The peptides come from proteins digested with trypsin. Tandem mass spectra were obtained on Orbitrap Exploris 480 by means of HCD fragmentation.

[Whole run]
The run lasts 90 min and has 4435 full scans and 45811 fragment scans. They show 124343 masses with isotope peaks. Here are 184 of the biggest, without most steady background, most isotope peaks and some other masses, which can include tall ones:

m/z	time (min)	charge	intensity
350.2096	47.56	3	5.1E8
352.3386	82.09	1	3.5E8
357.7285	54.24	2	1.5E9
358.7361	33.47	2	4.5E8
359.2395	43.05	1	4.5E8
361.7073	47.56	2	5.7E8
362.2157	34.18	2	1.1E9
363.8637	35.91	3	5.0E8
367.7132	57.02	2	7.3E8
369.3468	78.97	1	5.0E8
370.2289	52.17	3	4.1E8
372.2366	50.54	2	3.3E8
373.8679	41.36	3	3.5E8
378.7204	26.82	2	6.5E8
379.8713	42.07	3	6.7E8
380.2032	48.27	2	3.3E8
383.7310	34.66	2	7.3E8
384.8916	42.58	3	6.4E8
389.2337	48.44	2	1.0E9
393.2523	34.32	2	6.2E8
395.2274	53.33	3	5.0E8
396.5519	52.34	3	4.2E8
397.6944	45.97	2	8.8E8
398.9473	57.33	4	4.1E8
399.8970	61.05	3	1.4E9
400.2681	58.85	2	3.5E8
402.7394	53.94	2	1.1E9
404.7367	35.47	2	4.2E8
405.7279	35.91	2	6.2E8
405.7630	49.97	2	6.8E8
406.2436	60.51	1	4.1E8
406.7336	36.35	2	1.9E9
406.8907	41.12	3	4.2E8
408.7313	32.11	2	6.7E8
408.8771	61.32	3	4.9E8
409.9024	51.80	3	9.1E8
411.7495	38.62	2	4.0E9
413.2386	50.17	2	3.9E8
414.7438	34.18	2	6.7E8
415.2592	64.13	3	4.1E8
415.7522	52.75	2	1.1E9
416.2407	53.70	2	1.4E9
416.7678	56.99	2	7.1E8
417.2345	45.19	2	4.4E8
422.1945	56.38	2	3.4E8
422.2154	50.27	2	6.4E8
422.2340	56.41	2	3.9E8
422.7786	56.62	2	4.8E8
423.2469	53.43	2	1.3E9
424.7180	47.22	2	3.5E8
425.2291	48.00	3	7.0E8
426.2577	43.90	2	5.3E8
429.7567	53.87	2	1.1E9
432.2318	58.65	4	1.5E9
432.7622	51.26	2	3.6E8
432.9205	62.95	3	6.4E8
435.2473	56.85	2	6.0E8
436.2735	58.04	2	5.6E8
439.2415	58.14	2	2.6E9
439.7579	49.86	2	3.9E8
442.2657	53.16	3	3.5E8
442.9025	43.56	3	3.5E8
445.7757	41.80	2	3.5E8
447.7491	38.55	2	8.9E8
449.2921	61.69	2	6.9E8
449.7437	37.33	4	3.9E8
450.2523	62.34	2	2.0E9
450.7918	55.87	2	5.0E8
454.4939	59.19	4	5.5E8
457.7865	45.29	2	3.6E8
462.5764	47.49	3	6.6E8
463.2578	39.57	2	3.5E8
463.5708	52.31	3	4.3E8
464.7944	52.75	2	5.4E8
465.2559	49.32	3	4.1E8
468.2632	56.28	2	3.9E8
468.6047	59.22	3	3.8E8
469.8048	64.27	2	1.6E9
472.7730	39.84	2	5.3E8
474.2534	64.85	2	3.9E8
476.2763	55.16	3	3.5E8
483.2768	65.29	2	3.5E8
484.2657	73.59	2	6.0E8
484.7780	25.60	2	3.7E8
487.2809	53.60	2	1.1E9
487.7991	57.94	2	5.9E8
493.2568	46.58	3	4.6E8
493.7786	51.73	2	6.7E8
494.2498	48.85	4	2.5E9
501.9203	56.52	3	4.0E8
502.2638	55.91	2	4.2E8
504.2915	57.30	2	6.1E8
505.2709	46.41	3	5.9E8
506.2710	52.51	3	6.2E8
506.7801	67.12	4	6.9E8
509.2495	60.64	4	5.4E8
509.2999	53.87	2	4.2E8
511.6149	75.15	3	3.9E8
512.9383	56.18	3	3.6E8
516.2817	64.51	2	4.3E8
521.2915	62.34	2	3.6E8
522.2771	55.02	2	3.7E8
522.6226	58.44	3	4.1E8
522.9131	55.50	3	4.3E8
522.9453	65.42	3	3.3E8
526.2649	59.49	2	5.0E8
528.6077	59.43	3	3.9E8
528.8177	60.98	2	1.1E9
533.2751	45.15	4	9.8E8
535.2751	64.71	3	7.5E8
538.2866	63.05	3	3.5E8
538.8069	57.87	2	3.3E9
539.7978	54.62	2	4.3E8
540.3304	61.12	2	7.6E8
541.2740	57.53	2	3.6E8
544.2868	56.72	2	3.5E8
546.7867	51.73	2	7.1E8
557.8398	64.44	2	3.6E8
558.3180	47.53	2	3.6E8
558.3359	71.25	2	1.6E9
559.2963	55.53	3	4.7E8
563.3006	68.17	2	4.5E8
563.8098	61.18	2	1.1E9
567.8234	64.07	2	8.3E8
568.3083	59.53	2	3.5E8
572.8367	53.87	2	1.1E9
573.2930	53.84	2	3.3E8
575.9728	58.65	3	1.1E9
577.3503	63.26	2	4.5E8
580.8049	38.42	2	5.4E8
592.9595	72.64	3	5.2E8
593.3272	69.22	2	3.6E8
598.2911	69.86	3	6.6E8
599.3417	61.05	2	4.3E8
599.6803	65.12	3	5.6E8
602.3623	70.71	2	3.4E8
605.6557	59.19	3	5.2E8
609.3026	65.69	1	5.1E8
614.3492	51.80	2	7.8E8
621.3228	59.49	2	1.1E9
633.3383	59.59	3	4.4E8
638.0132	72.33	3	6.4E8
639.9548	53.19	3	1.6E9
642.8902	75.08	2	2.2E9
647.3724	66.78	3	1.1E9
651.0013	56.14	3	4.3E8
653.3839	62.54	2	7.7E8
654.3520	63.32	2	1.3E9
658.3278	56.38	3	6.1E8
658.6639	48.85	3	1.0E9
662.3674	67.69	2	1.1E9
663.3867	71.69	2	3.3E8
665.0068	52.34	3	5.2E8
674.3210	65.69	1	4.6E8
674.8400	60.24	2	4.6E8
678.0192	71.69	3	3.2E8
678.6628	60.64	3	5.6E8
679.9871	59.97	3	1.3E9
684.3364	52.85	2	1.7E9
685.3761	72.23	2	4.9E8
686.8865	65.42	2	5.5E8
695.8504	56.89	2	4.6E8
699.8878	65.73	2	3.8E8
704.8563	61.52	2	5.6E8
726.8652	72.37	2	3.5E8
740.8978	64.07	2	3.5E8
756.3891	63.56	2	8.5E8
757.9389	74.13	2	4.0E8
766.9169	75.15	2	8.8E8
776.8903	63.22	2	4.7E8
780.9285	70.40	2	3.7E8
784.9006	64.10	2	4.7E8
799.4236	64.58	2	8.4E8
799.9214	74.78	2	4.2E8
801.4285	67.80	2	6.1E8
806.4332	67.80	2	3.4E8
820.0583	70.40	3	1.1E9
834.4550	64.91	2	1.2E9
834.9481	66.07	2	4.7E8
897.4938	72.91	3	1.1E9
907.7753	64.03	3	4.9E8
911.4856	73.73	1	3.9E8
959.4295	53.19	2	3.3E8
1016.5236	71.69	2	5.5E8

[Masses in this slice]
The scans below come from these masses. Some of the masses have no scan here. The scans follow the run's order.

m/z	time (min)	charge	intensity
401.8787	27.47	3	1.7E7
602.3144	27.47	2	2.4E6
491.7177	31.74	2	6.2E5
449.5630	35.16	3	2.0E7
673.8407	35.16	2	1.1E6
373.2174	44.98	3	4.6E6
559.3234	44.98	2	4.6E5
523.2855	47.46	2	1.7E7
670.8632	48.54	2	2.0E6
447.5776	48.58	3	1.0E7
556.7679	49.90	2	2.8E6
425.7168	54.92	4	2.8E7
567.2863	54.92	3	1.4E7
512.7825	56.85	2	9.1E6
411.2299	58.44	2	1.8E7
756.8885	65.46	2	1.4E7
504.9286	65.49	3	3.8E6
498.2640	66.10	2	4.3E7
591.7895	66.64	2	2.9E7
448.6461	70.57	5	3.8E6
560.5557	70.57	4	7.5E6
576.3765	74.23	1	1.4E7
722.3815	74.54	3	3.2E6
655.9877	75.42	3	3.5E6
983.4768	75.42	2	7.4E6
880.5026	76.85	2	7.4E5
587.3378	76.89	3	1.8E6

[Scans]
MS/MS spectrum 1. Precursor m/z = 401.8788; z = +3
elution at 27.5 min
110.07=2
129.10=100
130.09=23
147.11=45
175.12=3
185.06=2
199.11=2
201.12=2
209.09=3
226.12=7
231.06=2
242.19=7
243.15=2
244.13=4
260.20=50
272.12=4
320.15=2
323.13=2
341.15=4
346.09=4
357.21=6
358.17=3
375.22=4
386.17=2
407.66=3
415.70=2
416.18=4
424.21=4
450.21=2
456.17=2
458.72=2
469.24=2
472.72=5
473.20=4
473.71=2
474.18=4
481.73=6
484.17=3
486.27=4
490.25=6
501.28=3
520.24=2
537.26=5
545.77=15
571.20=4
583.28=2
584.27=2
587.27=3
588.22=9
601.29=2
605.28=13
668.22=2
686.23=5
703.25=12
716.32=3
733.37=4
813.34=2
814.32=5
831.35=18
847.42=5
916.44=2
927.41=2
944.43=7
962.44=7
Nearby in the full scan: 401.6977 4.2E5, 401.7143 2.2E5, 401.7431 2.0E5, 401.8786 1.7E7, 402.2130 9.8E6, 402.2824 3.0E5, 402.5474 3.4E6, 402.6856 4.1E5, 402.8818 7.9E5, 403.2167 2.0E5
Sequence: IKDNKDDDIK (99%)
Fragment annotation:
* 129.10 = y1-H2O
* 130.09 = y1-NH3
* 147.11 = y1
* 231.06 = DD internal
* 242.19 = b2
* 243.15 = NK internal
* 244.13 = KD internal
* 260.20 = y2
* 346.09 = DDD internal
* 357.21 = b3
* 358.17 = KDN internal
* 375.22 = y3
* 415.70 = y7-NH3++
* 424.21 = y7++
* 472.72 = b8++
* 473.20 = DNKD internal
* 481.73 = y8++
* 486.27 = KDNK internal
* 490.25 = y4
* 537.26 = y9-NH3++
* 545.77 = y9++
* 587.27 = y5-H2O
* 605.28 = y5
* 733.37 = y6
* 847.42 = y7
* 916.44 = a8
* 927.41 = b8-NH3
* 944.43 = b8
* 962.44 = y8

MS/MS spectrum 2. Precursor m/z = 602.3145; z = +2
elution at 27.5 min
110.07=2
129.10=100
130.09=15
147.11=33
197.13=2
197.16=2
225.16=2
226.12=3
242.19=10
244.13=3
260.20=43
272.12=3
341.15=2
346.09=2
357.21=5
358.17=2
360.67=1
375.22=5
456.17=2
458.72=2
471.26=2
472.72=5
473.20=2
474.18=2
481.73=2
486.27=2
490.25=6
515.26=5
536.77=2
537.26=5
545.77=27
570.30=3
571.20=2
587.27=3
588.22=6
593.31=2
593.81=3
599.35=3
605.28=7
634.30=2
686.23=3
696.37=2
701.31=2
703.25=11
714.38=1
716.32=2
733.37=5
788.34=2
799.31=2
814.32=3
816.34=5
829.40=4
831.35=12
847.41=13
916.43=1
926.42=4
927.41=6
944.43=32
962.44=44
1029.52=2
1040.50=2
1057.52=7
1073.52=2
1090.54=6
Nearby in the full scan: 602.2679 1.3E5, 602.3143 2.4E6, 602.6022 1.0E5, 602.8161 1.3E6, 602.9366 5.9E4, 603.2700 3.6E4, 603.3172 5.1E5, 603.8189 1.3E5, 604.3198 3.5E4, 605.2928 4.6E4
The same neutral mass as scan 1, in a different charge state and at about the same time. Recurring here: that scan's y3, y4, y5, y6, y7, y8, y8++ and y9++.
Sequence: IKDNKDDDIK (99%)
Fragment annotation:
* 129.10 = y1-H2O
* 130.09 = y1-NH3
* 147.11 = y1
* 225.16 = b2-NH3
* 242.19 = b2
* 244.13 = KD internal
* 260.20 = y2
* 346.09 = DDD internal
* 357.21 = b3
* 358.17 = KDN internal
* 375.22 = y3
* 471.26 = b4
* 472.72 = b8++
* 473.20 = DNKD internal
* 474.18 = KDDD internal
* 481.73 = y8++
* 486.27 = KDNK internal
* 490.25 = y4
* 536.77 = y9-H2O++
* 537.26 = y9-NH3++
* 545.77 = y9++
* 587.27 = y5-H2O
* 593.31 = precursor-H2O++
* 593.81 = precursor-NH3++
* 599.35 = b5
* 605.28 = y5
* 696.37 = b6-H2O
* 714.38 = b6
* 733.37 = y6
* 829.40 = b7
* 847.41 = y7
* 916.43 = a8
* 926.42 = b8-H2O
* 927.41 = b8-NH3
* 944.43 = b8
* 962.44 = y8
* 1029.52 = a9
* 1040.50 = b9-NH3
* 1057.52 = b9
* 1090.54 = y9

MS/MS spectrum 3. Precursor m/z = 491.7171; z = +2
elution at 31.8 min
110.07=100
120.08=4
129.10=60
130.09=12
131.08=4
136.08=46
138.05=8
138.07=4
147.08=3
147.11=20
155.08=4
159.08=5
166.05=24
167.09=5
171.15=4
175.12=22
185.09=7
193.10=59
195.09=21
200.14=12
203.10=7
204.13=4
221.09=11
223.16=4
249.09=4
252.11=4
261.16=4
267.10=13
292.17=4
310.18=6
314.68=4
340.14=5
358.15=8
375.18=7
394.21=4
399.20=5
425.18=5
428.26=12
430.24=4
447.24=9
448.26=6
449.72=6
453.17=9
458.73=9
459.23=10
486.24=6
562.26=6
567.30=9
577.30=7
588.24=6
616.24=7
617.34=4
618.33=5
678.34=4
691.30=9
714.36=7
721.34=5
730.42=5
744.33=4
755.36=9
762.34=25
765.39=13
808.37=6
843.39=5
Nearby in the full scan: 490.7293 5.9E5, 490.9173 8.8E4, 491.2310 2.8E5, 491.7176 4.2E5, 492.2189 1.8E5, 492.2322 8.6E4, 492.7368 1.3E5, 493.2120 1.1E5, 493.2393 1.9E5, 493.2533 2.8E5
Sequence: GYAEDHYK (99%)
Fragment annotation:
* 110.07 = immonium H
* 129.10 = y1-H2O
* 130.09 = y1-NH3
* 136.08 = immonium Y
* 147.11 = y1
* 193.10 = a2
* 221.09 = b2
* 292.17 = y2-H2O
* 310.18 = y2
* 447.24 = y3
* 453.17 = AEDH internal
* 562.26 = y4
* 691.30 = y5
* 744.33 = y6-H2O
* 762.34 = y6

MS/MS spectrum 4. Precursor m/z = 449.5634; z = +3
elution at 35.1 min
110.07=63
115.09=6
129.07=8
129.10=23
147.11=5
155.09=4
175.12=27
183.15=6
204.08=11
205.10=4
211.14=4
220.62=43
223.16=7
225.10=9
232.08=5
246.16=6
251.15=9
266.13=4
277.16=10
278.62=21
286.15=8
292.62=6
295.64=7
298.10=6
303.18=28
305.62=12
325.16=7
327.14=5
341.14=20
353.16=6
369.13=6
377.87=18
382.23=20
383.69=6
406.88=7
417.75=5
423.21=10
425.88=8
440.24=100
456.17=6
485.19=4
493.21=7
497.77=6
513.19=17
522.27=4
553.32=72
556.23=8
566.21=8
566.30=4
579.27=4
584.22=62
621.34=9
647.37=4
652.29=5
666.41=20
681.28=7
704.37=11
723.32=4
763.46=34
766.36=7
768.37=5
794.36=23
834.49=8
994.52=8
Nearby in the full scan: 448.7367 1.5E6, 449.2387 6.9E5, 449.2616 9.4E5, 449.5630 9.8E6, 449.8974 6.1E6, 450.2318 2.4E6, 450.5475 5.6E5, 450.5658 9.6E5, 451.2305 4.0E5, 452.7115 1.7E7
Sequence: AGSHC[Carbamidomethyl]APLLHQR (99%)
Fragment annotation:
* 110.07 = immonium H
* 129.07 = b2
* 175.12 = y1
* 183.15 = PL-CO internal
* 204.08 = C[Carbamidomethyl]A-CO internal
* 211.14 = PL internal
* 220.62 = y3++
* 223.16 = LH-CO internal
* 225.10 = SH internal
* 232.08 = C[Carbamidomethyl]A internal
* 251.15 = LH internal
* 266.13 = HQ internal
* 277.16 = y4++
* 286.15 = y2-NH3
* 292.62 = b6++
* 298.10 = HC[Carbamidomethyl] internal
* 303.18 = y2
* 325.16 = a4
* 341.14 = b7++
* 353.16 = b4
* 369.13 = HC[Carbamidomethyl]A internal
* 377.87 = y9+++
* 382.23 = y6++
* 406.88 = y10+++
* 417.75 = y7++
* 423.21 = y3-NH3
* 425.88 = y11+++
* 440.24 = y3
* 456.17 = SHC[Carbamidomethyl]A internal
* 485.19 = a5
* 497.77 = y8++
* 513.19 = b5
* 553.32 = y4
* 556.23 = a6
* 566.21 = b6-H2O
* 566.30 = y9++
* 584.22 = b6
* 666.41 = y5
* 681.28 = b7
* 763.46 = y6
* 766.36 = a8
* 794.36 = b8
* 834.49 = y7
* 994.52 = y8

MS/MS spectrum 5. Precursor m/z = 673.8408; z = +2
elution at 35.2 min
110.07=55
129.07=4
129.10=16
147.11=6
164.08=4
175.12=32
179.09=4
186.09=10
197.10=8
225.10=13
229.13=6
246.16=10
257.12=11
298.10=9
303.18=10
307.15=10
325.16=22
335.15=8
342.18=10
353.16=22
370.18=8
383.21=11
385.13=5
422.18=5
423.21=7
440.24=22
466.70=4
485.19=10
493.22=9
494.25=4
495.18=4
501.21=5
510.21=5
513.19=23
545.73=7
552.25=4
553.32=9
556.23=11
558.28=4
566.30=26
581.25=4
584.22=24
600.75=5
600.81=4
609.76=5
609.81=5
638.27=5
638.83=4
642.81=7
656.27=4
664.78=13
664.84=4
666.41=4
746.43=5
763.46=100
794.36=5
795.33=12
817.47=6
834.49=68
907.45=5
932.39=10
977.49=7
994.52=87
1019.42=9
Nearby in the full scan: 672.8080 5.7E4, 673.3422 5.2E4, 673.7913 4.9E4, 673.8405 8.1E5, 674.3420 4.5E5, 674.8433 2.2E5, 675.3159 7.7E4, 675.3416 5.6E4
Same neutral mass as scan 4, in a different charge state and at about the same time. The peaks in common include scan 4's y2, y3, y4, y5, y6, y7, y8 and y9++.
Sequence: AGSHC[Carbamidomethyl]APLLHQR (99%)
Fragment annotation:
* 110.07 = immonium H
* 129.07 = b2
* 175.12 = y1
* 197.10 = SH-CO internal
* 225.10 = SH internal
* 298.10 = HC[Carbamidomethyl] internal
* 303.18 = y2
* 325.16 = a4
* 335.15 = b4-H2O
* 353.16 = b4
* 385.13 = SHC[Carbamidomethyl] internal
* 423.21 = y3-NH3
* 440.24 = y3
* 485.19 = a5
* 495.18 = b5-H2O
* 513.19 = b5
* 553.32 = y4
* 556.23 = a6
* 566.30 = y9++
* 584.22 = b6
* 600.81 = y10-H2O++
* 609.81 = y10++
* 664.84 = precursor-H2O++
* 666.41 = y5
* 746.43 = y6-NH3
* 763.46 = y6
* 794.36 = b8
* 817.47 = y7-NH3
* 834.49 = y7
* 907.45 = b9
* 977.49 = y8-NH3
* 994.52 = y8

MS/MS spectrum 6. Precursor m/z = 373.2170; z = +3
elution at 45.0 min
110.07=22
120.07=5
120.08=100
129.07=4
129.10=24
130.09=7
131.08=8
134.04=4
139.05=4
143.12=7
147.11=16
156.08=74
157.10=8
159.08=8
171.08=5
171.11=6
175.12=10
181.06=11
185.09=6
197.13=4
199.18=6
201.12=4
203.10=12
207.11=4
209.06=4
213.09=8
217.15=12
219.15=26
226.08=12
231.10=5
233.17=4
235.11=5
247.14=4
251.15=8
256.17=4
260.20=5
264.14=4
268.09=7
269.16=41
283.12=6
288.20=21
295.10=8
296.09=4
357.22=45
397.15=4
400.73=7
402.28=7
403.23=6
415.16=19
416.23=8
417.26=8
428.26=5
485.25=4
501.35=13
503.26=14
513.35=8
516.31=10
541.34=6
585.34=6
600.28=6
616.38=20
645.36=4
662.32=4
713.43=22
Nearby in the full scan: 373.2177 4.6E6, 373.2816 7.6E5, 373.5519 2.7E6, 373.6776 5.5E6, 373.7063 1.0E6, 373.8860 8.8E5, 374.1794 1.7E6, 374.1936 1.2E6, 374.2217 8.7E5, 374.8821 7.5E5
Sequence: FVASPDVVRK (99%)
Fragment annotation:
* 120.08 = immonium F
* 129.10 = y1-H2O
* 130.09 = y1-NH3
* 147.11 = y1
* 219.15 = a2
* 247.14 = b2
* 357.22 = y6++
* 400.73 = y7++
* 402.28 = y3
* 501.35 = y4
* 616.38 = y5
* 713.43 = y6

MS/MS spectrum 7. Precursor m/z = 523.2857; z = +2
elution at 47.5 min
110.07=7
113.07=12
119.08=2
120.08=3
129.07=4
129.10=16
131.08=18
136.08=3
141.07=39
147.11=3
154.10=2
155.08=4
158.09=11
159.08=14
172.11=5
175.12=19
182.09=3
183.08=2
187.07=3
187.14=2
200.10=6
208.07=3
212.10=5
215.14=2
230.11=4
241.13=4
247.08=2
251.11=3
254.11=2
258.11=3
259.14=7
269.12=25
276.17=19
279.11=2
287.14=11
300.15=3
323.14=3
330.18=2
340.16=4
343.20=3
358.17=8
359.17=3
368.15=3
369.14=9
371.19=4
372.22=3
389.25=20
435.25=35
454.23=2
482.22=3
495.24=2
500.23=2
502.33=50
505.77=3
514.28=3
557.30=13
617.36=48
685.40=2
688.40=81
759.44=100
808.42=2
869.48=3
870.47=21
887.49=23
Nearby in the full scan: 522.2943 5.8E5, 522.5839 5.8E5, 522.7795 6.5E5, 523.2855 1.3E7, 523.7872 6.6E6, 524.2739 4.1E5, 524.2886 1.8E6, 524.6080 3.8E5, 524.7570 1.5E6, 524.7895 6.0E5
Sequence: GTQAADLITR (99%)
Fragment annotation:
* 131.08 = a2
* 141.07 = b2-H2O
* 158.09 = y1-NH3
* 159.08 = b2
* 172.11 = QA-CO internal
* 175.12 = y1
* 187.07 = AD internal
* 187.14 = IT-CO internal
* 200.10 = QA internal
* 212.10 = TQ-H2O internal
* 215.14 = IT internal
* 230.11 = TQ internal
* 258.11 = AAD internal
* 259.14 = a3
* 269.12 = b3-H2O
* 276.17 = y2
* 287.14 = b3
* 300.15 = ADL internal
* 330.18 = a4
* 340.16 = b4-H2O
* 358.17 = b4
* 371.19 = AADL internal
* 372.22 = y3-NH3
* 389.25 = y3
* 435.25 = y8-H2O++
* 502.33 = y4
* 514.28 = precursor-H2O++
* 617.36 = y5
* 688.40 = y6
* 759.44 = y7
* 869.48 = y8-H2O
* 870.47 = y8-NH3
* 887.49 = y8

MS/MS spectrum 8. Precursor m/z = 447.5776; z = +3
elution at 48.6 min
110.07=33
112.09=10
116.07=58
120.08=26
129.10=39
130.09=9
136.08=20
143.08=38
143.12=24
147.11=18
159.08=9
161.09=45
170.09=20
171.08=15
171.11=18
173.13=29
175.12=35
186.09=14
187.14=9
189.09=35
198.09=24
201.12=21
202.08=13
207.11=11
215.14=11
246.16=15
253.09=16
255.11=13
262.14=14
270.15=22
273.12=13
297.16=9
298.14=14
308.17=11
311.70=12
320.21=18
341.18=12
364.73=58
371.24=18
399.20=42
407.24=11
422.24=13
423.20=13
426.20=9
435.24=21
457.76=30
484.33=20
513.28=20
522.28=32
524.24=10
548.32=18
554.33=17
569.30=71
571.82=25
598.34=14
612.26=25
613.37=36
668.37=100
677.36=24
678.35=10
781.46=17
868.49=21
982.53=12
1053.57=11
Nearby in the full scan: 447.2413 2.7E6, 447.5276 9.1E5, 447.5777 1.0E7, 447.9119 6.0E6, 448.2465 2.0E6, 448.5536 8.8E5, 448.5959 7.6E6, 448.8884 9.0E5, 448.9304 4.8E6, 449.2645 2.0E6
Sequence: STVANSIVGLHDK (99%)
Fragment annotation:
* 110.07 = immonium H
* 129.10 = y1-H2O
* 130.09 = y1-NH3
* 147.11 = y1
* 161.09 = a2
* 171.08 = b2-H2O
* 189.09 = b2
* 255.11 = ANS-H2O internal
* 262.14 = y2
* 270.15 = b3-H2O
* 273.12 = ANS internal
* 308.17 = GLH internal
* 341.18 = b4-H2O
* 399.20 = y3
* 407.24 = VGLH internal
* 423.20 = GLHD internal
* 569.30 = y5
* 668.37 = y6
* 781.46 = y7
* 868.49 = y8
* 982.53 = y9
* 1053.57 = y10

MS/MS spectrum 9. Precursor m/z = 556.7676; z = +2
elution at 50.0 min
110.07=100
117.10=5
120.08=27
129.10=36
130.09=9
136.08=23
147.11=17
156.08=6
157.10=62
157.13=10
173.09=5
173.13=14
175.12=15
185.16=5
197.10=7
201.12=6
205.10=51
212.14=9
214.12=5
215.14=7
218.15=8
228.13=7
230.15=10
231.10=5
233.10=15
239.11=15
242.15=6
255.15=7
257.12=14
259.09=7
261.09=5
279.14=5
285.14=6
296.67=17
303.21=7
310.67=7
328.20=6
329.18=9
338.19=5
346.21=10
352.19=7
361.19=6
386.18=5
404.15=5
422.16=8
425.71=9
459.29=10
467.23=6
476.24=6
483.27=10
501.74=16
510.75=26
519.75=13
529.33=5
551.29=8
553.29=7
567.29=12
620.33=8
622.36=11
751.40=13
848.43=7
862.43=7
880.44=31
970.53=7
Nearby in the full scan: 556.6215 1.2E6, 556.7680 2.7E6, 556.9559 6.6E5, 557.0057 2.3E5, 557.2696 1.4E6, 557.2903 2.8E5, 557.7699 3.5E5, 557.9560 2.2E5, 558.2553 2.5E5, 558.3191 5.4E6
Sequence: TMEEYLQAK (99%)
Fragment annotation:
* 129.10 = y1-H2O
* 130.09 = y1-NH3
* 136.08 = immonium Y
* 147.11 = y1
* 201.12 = y2-NH3
* 205.10 = a2
* 218.15 = y2
* 230.15 = y4++
* 233.10 = b2
* 328.20 = y3-H2O
* 329.18 = y3-NH3
* 346.21 = y3
* 404.15 = EEY-H2O internal
* 422.16 = EEY internal
* 459.29 = y4
* 622.36 = y5
* 751.40 = y6
* 862.43 = y7-H2O
* 880.44 = y7

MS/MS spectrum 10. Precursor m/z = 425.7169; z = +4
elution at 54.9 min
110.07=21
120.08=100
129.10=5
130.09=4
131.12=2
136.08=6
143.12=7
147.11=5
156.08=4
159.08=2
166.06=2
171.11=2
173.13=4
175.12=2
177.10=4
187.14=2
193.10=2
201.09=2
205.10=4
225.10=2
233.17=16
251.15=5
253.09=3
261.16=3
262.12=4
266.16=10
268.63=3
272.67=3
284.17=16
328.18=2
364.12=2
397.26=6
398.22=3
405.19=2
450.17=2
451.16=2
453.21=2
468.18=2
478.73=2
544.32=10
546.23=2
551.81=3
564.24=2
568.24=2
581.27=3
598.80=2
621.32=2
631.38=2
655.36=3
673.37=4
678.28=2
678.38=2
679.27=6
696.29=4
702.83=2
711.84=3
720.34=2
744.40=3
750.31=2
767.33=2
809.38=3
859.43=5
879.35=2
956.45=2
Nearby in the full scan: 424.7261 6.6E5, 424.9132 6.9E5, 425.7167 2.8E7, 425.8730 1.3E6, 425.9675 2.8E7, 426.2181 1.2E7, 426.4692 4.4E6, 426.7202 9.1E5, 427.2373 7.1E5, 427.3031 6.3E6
Sequence: FLQDHSIDAEFIHK (99%)
Fragment annotation:
* 110.07 = immonium H
* 120.08 = immonium F
* 129.10 = y1-H2O
* 130.09 = y1-NH3
* 147.11 = y1
* 201.09 = AE internal
* 225.10 = HS internal
* 233.17 = a2
* 251.15 = IH internal
* 253.09 = DH internal
* 261.16 = b2
* 266.16 = y2-H2O
* 272.67 = y4++
* 284.17 = y2
* 328.18 = y5-H2O++
* 397.26 = y3
* 398.22 = FIH internal
* 453.21 = DHSI internal
* 468.18 = QDHS internal
* 478.73 = b8++
* 544.32 = y4
* 598.80 = y10++
* 655.36 = y5-H2O
* 673.37 = y5
* 711.84 = y12-NH3++
* 744.40 = y6
* 859.43 = y7
* 956.45 = b8

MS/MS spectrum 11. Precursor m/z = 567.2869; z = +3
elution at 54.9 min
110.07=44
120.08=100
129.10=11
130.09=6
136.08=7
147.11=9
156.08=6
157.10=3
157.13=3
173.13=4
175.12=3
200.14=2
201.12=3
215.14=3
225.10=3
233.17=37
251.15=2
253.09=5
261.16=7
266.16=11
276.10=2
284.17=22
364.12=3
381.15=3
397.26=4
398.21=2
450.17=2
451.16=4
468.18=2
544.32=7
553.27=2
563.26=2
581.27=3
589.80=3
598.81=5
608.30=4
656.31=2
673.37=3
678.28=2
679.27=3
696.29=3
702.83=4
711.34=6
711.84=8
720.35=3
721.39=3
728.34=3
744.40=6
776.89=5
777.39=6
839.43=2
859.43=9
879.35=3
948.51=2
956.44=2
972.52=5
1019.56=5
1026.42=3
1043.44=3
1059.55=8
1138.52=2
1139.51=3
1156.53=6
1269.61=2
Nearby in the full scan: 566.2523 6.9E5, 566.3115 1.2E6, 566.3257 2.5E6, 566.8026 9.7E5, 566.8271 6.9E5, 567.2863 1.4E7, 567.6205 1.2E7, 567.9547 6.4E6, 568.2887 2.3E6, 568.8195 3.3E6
Same neutral mass as scan 10, in a different charge state and at about the same time. Shared peaks include that scan's y1, y2, y3, y4, y5, y6, y7 and y10++.
Sequence: FLQDHSIDAEFIHK (99%)
Fragment annotation:
* 110.07 = immonium H
* 120.08 = immonium F
* 129.10 = y1-H2O
* 130.09 = y1-NH3
* 147.11 = y1
* 173.13 = SI-CO internal
* 201.12 = SI internal
* 225.10 = HS internal
* 233.17 = a2
* 251.15 = IH internal
* 253.09 = DH internal
* 261.16 = b2
* 266.16 = y2-H2O
* 284.17 = y2
* 381.15 = QDH internal
* 397.26 = y3
* 468.18 = QDHS internal
* 544.32 = y4
* 589.80 = y10-H2O++
* 598.81 = y10++
* 656.31 = y11++
* 673.37 = y5
* 711.34 = y12-H2O++
* 711.84 = y12-NH3++
* 720.35 = y12++
* 728.34 = b6
* 744.40 = y6
* 776.89 = y13++
* 777.39 = y13++ 13C
* 859.43 = y7
* 956.44 = b8
* 972.52 = y8
* 1059.55 = y9
* 1138.52 = b10-H2O
* 1139.51 = b10-NH3
* 1156.53 = b10

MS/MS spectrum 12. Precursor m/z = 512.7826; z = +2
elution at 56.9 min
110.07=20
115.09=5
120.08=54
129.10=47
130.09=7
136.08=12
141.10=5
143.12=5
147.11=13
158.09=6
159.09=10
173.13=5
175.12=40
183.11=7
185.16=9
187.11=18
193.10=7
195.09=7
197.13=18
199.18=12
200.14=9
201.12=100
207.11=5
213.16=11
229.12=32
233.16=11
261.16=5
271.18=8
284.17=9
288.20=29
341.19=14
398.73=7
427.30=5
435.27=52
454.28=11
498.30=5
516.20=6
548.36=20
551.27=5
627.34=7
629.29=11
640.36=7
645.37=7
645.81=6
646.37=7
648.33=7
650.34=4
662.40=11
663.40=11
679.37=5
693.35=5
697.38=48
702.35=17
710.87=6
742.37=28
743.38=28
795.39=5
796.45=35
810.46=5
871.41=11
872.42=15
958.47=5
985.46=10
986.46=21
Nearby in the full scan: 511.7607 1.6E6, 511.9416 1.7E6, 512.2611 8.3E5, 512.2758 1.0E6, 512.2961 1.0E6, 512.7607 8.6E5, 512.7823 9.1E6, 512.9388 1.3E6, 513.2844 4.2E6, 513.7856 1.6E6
Sequence: DIVGWIGHK (99%)
Fragment annotation:
* 110.07 = immonium H
* 129.10 = y1-H2O
* 130.09 = y1-NH3
* 147.11 = y1
* 159.09 = immonium W
* 201.12 = a2
* 229.12 = b2
* 284.17 = y2
* 341.19 = y3
* 398.73 = y7++
* 454.28 = y4
* 640.36 = y5
* 697.38 = y6
* 796.45 = y7
Likely interfering peptide: LLRDEDENLFIR, charge 3, m/z 511.61; its peaks: y1 175.12, y2 288.20, y3 435.27, b4 498.30, y4 548.36, b5 627.34, y5 662.40, b6 742.37, b7 871.41, b8 985.46

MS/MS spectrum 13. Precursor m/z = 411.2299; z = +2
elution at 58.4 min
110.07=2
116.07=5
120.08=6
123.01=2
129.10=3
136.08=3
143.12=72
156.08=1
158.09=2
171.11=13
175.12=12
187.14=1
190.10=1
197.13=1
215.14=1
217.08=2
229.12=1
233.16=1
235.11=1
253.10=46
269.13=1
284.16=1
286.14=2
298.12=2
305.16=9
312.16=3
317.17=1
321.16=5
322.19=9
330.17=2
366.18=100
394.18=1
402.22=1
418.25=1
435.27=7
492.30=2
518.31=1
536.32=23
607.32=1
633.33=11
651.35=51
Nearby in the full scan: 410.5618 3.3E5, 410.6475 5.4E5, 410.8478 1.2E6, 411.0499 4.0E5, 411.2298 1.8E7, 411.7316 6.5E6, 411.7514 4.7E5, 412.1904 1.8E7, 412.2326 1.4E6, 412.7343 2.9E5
Sequence: GLDTIFR (99%)
Fragment annotation:
* 120.08 = immonium F
* 143.12 = a2
* 158.09 = y1-NH3
* 171.11 = b2
* 175.12 = y1
* 187.14 = TI-CO internal
* 197.13 = TI-H2O internal
* 215.14 = TI internal
* 217.08 = DT internal
* 229.12 = LD internal
* 286.14 = b3
* 305.16 = y2-NH3
* 312.16 = LDT-H2O internal
* 317.17 = y5-H2O++
* 322.19 = y2
* 330.17 = LDT internal
* 402.22 = precursor-H2O++
* 418.25 = y3-NH3
* 435.27 = y3
* 518.31 = y4-H2O
* 536.32 = y4
* 633.33 = y5-H2O
* 651.35 = y5

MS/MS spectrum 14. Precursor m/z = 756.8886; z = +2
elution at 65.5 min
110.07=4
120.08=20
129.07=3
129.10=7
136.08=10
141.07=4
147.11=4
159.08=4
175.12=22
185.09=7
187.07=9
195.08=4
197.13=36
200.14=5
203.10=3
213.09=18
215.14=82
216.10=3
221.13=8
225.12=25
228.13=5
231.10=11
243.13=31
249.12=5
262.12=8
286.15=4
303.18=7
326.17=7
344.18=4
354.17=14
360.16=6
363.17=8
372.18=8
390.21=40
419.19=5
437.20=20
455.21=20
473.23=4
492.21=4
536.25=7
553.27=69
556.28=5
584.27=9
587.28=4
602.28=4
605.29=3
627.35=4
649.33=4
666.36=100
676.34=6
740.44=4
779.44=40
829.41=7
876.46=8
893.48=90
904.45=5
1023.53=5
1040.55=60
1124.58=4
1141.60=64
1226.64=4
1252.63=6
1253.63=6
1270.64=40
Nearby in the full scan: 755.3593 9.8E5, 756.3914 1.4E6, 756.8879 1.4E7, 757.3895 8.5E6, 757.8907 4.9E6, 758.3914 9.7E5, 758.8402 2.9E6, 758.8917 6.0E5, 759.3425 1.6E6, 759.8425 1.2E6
Sequence: ELETFNILYSQR (99%)
Fragment annotation:
* 120.08 = immonium F
* 136.08 = immonium Y
* 175.12 = y1
* 200.14 = NI-CO internal
* 203.10 = ET-CO internal
* 213.09 = ET-H2O internal
* 215.14 = a2
* 216.10 = SQ internal
* 221.13 = TF-CO internal
* 225.12 = b2-H2O
* 228.13 = NI internal
* 231.10 = ET internal
* 243.13 = b2
* 249.12 = TF internal
* 262.12 = FN internal
* 286.15 = y2-NH3
* 303.18 = y2
* 344.18 = a3
* 354.17 = b3-H2O
* 363.17 = TFN internal
* 372.18 = b3
* 390.21 = y3
* 455.21 = b4-H2O
* 473.23 = b4
* 492.21 = ETFN internal
* 536.25 = y4-NH3
* 553.27 = y4
* 602.28 = b5-H2O
* 649.33 = y5-NH3
* 666.36 = y5
* 779.44 = y6
* 829.41 = b7-H2O
* 876.46 = y7-NH3
* 893.48 = y7
* 1023.53 = y8-NH3
* 1040.55 = y8
* 1124.58 = y9-NH3
* 1141.60 = y9
* 1252.63 = y10-H2O
* 1253.63 = y10-NH3
* 1270.64 = y10

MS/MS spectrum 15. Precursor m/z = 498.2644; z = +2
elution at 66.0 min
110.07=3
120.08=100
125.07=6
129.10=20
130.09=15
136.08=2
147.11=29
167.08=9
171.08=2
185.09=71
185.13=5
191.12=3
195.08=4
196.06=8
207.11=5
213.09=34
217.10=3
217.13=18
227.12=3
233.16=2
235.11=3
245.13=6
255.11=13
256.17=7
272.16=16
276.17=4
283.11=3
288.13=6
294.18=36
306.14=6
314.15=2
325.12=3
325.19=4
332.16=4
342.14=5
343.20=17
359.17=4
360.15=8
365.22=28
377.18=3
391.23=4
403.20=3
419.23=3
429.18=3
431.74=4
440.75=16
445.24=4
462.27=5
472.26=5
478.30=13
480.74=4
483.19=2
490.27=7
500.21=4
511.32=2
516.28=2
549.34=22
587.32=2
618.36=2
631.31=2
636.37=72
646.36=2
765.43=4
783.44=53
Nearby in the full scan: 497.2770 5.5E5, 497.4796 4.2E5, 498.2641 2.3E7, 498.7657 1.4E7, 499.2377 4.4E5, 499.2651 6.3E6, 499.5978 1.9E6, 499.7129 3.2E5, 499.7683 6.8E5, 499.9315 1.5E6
Sequence: DPFSALAFK (99%)
Fragment annotation:
* 120.08 = immonium F
* 129.10 = y1-H2O
* 130.09 = y1-NH3
* 147.11 = y1
* 185.09 = a2
* 185.13 = AL internal
* 195.08 = b2-H2O
* 207.11 = FS-CO internal
* 213.09 = b2
* 217.10 = FS-H2O internal
* 217.13 = PF-CO internal
* 235.11 = FS internal
* 245.13 = PF internal
* 256.17 = ALA internal
* 272.16 = SAL internal
* 276.17 = y2-H2O
* 288.13 = FSA-H2O internal
* 294.18 = y2
* 306.14 = FSA internal
* 332.16 = a3
* 342.14 = b3-H2O
* 343.20 = SALA internal
* 360.15 = b3
* 365.22 = y3
* 403.20 = PFSA internal
* 419.23 = FSAL internal
* 429.18 = b4-H2O
* 431.74 = y8-H2O++
* 440.75 = y8++
* 478.30 = y4
* 500.21 = b5-H2O
* 516.28 = PFSAL internal
* 549.34 = y5
* 587.32 = PFSALA internal
* 618.36 = y6-H2O
* 631.31 = b6
* 636.37 = y6
* 765.43 = y7-H2O
* 783.44 = y7

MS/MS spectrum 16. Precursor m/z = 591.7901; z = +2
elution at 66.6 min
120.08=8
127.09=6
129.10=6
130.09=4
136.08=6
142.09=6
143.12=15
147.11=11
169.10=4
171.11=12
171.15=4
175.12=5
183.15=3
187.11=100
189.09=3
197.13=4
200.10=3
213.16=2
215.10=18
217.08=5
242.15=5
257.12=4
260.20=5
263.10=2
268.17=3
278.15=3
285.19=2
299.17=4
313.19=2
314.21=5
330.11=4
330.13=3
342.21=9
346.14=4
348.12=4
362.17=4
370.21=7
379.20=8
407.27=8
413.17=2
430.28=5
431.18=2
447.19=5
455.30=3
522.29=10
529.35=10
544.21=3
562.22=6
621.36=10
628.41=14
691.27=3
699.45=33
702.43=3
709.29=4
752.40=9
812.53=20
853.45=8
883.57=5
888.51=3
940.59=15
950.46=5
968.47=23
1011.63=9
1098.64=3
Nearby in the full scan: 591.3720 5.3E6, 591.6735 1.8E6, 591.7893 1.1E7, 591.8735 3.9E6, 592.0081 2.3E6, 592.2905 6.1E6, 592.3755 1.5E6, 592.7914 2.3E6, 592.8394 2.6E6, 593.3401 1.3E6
Sequence: DVDTMVDFIK (99%)
Fragment annotation:
* 120.08 = immonium F
* 129.10 = y1-H2O
* 130.09 = y1-NH3
* 147.11 = y1
* 187.11 = a2
* 189.09 = DT-CO internal
* 215.10 = b2
* 217.08 = DT internal
* 260.20 = y2
* 263.10 = DF internal
* 330.11 = DTM-H2O internal
* 330.13 = b3
* 346.14 = MVD internal
* 348.12 = DTM internal
* 362.17 = VDF internal
* 407.27 = y3
* 413.17 = b4-H2O
* 431.18 = b4
* 447.19 = VDTM internal
* 522.29 = y4
* 544.21 = b5-H2O
* 562.22 = b5
* 621.36 = y5
* 752.40 = y6
* 853.45 = y7
* 950.46 = y8-H2O
* 968.47 = y8
Likely interfering peptide: GLAGAIAVVAIAR, charge 2, m/z 591.37; its peaks: b2 171.11, y1 175.12, b3 242.15, b4 299.17, b5 370.21, y4 430.28, y5 529.35, y6 628.41, y7 699.45, y8 812.53, y9 883.57, y10 940.59, y11 1011.63

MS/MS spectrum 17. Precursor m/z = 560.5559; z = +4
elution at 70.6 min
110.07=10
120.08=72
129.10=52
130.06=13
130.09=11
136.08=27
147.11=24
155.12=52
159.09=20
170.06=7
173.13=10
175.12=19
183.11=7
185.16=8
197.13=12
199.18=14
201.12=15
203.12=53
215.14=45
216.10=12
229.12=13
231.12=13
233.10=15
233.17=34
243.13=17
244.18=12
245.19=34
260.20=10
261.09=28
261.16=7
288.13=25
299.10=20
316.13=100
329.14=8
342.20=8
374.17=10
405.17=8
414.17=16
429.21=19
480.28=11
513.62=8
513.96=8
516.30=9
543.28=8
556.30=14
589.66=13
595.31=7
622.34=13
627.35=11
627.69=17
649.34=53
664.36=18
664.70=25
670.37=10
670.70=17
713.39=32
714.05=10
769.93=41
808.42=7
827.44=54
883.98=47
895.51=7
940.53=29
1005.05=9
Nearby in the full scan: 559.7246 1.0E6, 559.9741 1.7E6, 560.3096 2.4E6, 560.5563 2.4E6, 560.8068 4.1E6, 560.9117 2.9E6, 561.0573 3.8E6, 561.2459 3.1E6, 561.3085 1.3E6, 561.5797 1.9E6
Sequence: VMELLDLKWFRWPGHGVR (99%)
Fragment annotation:
* 110.07 = immonium H
* 120.08 = immonium F
* 159.09 = immonium W
* 175.12 = y1
* 203.12 = a2
* 231.12 = b2
* 342.20 = LLD internal
* 374.17 = MEL internal
* 513.62 = y12+++
* 513.96 = y12+++ 13C
* 556.30 = y9++
* 589.66 = y14+++
* 622.34 = y6
* 627.35 = y15+++
* 627.69 = y15+++ 13C
* 649.34 = y10++
* 670.37 = y16+++
* 670.70 = y16+++ 13C
* 713.39 = y11++
* 714.05 = y17+++
* 769.93 = y12++
* 808.42 = y7
* 827.44 = y13++
* 883.98 = y14++
* 940.53 = y15++
* 1005.05 = y16++

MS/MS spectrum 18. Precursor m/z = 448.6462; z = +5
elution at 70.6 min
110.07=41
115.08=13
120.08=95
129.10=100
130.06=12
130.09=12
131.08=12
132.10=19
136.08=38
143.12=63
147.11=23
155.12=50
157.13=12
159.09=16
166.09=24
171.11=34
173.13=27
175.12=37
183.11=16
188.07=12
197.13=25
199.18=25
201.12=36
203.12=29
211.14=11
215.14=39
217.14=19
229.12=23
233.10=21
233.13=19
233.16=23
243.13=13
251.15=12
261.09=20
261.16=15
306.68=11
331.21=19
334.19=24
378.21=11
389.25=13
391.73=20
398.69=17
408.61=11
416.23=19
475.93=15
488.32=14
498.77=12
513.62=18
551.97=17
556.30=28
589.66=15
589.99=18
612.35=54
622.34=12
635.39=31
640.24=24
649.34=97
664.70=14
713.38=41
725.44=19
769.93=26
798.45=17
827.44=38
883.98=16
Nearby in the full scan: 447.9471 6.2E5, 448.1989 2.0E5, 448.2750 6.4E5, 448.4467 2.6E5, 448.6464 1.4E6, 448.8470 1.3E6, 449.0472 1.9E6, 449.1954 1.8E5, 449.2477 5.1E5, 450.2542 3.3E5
Same neutral mass as scan 17, at another charge and at about the same time. Shared peaks include that scan's y9++, y10++, y11++, y12++, y12+++, y13++, y14++ and y14+++.
Sequence: VMELLDLKWFRWPGHGVR (99%)
Fragment annotation:
* 110.07 = immonium H
* 120.08 = immonium F
* 159.09 = immonium W
* 175.12 = y1
* 203.12 = a2
* 331.21 = y3
* 475.93 = y11+++
* 513.62 = y12+++
* 551.97 = y13+++
* 556.30 = y9++
* 589.66 = y14+++
* 589.99 = y14+++ 13C
* 622.34 = y6
* 649.34 = y10++
* 713.38 = y11++
* 769.93 = y12++
* 827.44 = y13++
* 883.98 = y14++

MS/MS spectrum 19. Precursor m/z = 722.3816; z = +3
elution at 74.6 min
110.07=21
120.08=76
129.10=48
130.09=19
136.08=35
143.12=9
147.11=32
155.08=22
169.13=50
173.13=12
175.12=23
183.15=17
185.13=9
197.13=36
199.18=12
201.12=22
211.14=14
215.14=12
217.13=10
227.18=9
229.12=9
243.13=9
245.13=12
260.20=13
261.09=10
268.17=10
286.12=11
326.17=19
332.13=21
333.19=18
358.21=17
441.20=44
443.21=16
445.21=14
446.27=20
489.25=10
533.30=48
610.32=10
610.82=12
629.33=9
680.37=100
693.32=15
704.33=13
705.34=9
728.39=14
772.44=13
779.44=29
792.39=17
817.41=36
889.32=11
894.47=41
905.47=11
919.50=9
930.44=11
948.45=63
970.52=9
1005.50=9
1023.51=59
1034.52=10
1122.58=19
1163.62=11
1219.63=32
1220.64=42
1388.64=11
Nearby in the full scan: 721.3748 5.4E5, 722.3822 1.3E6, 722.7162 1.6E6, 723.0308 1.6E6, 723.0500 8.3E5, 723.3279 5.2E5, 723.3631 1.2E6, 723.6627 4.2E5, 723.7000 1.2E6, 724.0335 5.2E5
Sequence: LPGMSLAFQGPFFHEFVIK (99%)
Fragment annotation:
* 110.07 = immonium H
* 120.08 = immonium F
* 129.10 = y1-H2O
* 130.09 = y1-NH3
* 147.11 = y1
* 183.15 = a2
* 211.14 = b2
* 260.20 = y2
* 268.17 = b3
* 286.12 = PGM internal
* 610.82 = y10++
* 772.44 = y6
* 919.50 = y7
* 1163.62 = y9
* 1220.64 = y10
Likely interfering peptide: ADM[Oxidation]VDDPELMELVEM[Oxidation]EIR, charge 3, m/z 722.99; its peaks: y1 175.12, y5 693.32, y6 792.39, b8 889.32, y7 905.47, y8 1034.52

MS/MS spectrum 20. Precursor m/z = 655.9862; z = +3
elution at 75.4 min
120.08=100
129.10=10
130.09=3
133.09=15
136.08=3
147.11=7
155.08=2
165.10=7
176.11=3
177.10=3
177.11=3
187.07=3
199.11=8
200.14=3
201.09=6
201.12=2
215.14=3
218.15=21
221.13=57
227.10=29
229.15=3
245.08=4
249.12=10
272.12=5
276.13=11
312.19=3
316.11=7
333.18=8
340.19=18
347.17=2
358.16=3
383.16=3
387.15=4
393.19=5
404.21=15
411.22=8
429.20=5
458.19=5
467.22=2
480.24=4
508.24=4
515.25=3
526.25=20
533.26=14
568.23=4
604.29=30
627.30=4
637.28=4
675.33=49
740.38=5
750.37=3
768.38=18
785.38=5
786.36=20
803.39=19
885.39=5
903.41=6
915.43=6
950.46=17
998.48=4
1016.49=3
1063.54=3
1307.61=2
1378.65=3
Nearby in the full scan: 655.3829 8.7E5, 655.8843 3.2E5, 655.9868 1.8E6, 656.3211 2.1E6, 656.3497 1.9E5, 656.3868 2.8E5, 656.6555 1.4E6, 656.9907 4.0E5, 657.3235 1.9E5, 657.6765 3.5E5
Sequence: TFPEIADELFQAAEADAK (99%)
Fragment annotation:
* 120.08 = immonium F
* 129.10 = y1-H2O
* 130.09 = y1-NH3
* 147.11 = y1
* 187.07 = AD internal
* 199.11 = PE-CO internal
* 200.14 = y2-H2O
* 201.09 = AE internal
* 201.12 = y2-NH3
* 218.15 = y2
* 221.13 = a2
* 227.10 = PE internal
* 245.08 = DE internal
* 249.12 = b2
* 272.12 = AAE internal
* 276.13 = FQ internal
* 316.11 = ADE internal
* 333.18 = y3
* 340.19 = PEI internal
* 347.17 = FQA internal
* 358.16 = DEL internal
* 387.15 = AEAD internal
* 393.19 = y8-H2O++
* 404.21 = y4
* 411.22 = PEIA internal
* 429.20 = EIAD internal
* 467.22 = y9-NH3++
* 515.25 = y5-H2O
* 526.25 = PEIAD internal
* 533.26 = y5
* 604.29 = y6
* 675.33 = y7
* 785.38 = y8-H2O
* 786.36 = y8-NH3
* 803.39 = y8
* 885.39 = b8-H2O
* 903.41 = b8
* 950.46 = y9
* 998.48 = b9-H2O
* 1016.49 = b9
* 1063.54 = y10
* 1307.61 = y12
* 1378.65 = y13

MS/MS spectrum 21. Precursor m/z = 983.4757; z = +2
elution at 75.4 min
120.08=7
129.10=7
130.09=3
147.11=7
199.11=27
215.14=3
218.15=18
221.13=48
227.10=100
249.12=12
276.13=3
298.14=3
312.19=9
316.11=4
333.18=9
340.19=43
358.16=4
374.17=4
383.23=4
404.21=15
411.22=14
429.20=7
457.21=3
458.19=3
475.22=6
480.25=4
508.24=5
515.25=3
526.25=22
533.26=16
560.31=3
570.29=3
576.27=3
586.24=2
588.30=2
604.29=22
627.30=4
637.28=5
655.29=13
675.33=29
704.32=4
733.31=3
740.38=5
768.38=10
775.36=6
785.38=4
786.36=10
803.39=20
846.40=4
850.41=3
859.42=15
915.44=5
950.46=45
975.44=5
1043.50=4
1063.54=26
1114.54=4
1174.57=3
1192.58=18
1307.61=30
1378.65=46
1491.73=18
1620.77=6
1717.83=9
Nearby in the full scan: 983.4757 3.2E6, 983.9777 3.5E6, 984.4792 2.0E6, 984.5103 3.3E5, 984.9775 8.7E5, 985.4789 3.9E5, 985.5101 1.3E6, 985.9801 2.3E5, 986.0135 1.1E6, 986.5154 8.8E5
Same neutral mass as scan 20, at another charge and at about the same time. Recurring here: scan 20's y5, y6, y7, y8, y9, y10, y12 and y13.
Sequence: TFPEIADELFQAAEADAK (99%)
Fragment annotation:
* 120.08 = immonium F
* 129.10 = y1-H2O
* 130.09 = y1-NH3
* 147.11 = y1
* 199.11 = PE-CO internal
* 218.15 = y2
* 221.13 = a2
* 227.10 = PE internal
* 249.12 = b2
* 276.13 = FQ internal
* 316.11 = ADE internal
* 333.18 = y3
* 340.19 = PEI internal
* 358.16 = DEL internal
* 374.17 = FPE internal
* 404.21 = y4
* 411.22 = PEIA internal
* 429.20 = EIAD internal
* 457.21 = b4-H2O
* 475.22 = b4
* 515.25 = y5-H2O
* 526.25 = PEIAD internal
* 533.26 = y5
* 560.31 = a5
* 570.29 = b5-H2O
* 588.30 = b5
* 604.29 = y6
* 655.29 = PEIADE internal
* 675.33 = y7
* 785.38 = y8-H2O
* 786.36 = y8-NH3
* 803.39 = y8
* 850.41 = y16-H2O++
* 859.42 = y16++
* 950.46 = y9
* 1063.54 = y10
* 1174.57 = y11-H2O
* 1192.58 = y11
* 1307.61 = y12
* 1378.65 = y13
* 1491.73 = y14
* 1620.77 = y15
* 1717.83 = y16

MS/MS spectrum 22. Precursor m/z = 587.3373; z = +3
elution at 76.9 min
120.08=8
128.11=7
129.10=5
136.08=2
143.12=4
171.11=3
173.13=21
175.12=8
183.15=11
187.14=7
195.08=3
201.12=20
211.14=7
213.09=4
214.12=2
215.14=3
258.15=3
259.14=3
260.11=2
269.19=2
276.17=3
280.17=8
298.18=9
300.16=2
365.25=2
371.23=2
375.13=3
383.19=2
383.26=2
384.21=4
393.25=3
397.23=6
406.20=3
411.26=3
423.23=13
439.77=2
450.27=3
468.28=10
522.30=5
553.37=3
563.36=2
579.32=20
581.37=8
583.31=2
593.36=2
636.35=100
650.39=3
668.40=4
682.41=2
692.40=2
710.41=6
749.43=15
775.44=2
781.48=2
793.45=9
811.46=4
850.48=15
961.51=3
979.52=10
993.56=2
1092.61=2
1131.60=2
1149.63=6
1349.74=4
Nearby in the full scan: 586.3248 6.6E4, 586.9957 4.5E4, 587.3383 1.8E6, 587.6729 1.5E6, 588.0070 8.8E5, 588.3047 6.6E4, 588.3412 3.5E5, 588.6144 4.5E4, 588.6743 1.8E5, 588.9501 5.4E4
Sequence: VTPLSLGIETLGGVFTR (99%)
Fragment annotation:
* 120.08 = immonium F
* 143.12 = LG-CO internal
* 171.11 = LG internal
* 173.13 = a2
* 175.12 = y1
* 183.15 = PL-CO internal
* 187.14 = TL-CO internal
* 201.12 = b2
* 211.14 = PL internal
* 214.12 = GGV internal
* 215.14 = TL internal
* 258.15 = SLG internal
* 259.14 = y2-NH3
* 276.17 = y2
* 280.17 = b3-H2O
* 298.18 = b3
* 300.16 = GIE internal
* 371.23 = LSLG internal
* 383.26 = a4
* 393.25 = b4-H2O
* 406.20 = y3-NH3
* 411.26 = b4
* 423.23 = y3
* 468.28 = PLSLG internal
* 522.30 = y4
* 579.32 = y5
* 581.37 = PLSLGI internal
* 593.36 = b6-H2O
* 636.35 = y6
* 650.39 = b7-H2O
* 668.40 = b7
* 749.43 = y7
* 781.48 = b8
* 850.48 = y8
* 961.51 = y9-H2O
* 979.52 = y9
* 993.56 = b10-H2O
* 1092.61 = y10
* 1131.60 = y11-H2O
* 1149.63 = y11
* 1349.74 = y13

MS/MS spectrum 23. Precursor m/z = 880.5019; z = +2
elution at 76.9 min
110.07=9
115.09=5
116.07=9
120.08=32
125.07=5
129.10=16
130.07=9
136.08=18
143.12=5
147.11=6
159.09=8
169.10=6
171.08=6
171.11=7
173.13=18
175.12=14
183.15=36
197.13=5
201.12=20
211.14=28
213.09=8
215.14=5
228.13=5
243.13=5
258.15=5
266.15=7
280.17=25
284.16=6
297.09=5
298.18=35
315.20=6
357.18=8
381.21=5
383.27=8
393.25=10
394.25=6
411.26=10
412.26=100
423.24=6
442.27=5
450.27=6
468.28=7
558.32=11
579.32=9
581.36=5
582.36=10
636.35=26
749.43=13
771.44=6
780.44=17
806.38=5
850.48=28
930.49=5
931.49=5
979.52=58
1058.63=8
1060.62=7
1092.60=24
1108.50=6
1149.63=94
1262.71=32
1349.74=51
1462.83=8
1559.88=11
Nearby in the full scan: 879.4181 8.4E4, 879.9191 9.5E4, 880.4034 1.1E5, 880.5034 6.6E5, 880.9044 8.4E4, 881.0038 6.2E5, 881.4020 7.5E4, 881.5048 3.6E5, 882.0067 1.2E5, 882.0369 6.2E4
The same neutral mass as scan 22, in a different charge state and at about the same time. The peaks in common include scan 22's y5, y6, y7, y8, y9, y10, y11 and y13.
Sequence: VTPLSLGIETLGGVFTR (99%)
Fragment annotation:
* 120.08 = immonium F
* 143.12 = LG-CO internal
* 171.11 = LG internal
* 173.13 = a2
* 175.12 = y1
* 183.15 = PL-CO internal
* 197.13 = TL-H2O internal
* 201.12 = b2
* 211.14 = PL internal
* 215.14 = TL internal
* 228.13 = LGG internal
* 243.13 = IE internal
* 258.15 = SLG internal
* 280.17 = b3-H2O
* 298.18 = b3
* 383.27 = a4
* 393.25 = b4-H2O
* 411.26 = b4
* 423.24 = y3
* 468.28 = PLSLG internal
* 579.32 = y5
* 581.36 = PLSLGI internal
* 636.35 = y6
* 749.43 = y7
* 771.44 = y15-H2O++
* 780.44 = y15++
* 850.48 = y8
* 979.52 = y9
* 1092.60 = y10
* 1149.63 = y11
* 1262.71 = y12
* 1349.74 = y13
* 1462.83 = y14
* 1559.88 = y15

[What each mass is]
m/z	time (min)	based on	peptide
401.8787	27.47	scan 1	IKDNKDDDIK
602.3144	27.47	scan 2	IKDNKDDDIK
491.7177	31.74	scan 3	GYAEDHYK
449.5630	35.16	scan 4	AGSHC[Carbamidomethyl]APLLHQR
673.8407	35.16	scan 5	AGSHC[Carbamidomethyl]APLLHQR
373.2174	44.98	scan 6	FVASPDVVRK
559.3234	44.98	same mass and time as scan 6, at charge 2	FVASPDVVRK
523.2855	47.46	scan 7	GTQAADLITR
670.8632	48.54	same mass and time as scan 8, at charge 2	STVANSIVGLHDK
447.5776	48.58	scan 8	STVANSIVGLHDK
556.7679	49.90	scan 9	TMEEYLQAK
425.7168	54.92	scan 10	FLQDHSIDAEFIHK
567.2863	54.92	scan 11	FLQDHSIDAEFIHK
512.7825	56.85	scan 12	DIVGWIGHK
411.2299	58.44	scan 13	GLDTIFR
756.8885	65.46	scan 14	ELETFNILYSQR
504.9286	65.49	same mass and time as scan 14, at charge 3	ELETFNILYSQR
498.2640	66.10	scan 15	DPFSALAFK
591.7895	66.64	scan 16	DVDTMVDFIK
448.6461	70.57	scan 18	VMELLDLKWFRWPGHGVR
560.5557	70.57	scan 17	VMELLDLKWFRWPGHGVR
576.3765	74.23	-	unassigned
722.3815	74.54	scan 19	LPGMSLAFQGPFFHEFVIK
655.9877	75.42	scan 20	TFPEIADELFQAAEADAK
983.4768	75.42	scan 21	TFPEIADELFQAAEADAK
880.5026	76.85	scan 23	VTPLSLGIETLGGVFTR
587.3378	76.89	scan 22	VTPLSLGIETLGGVFTR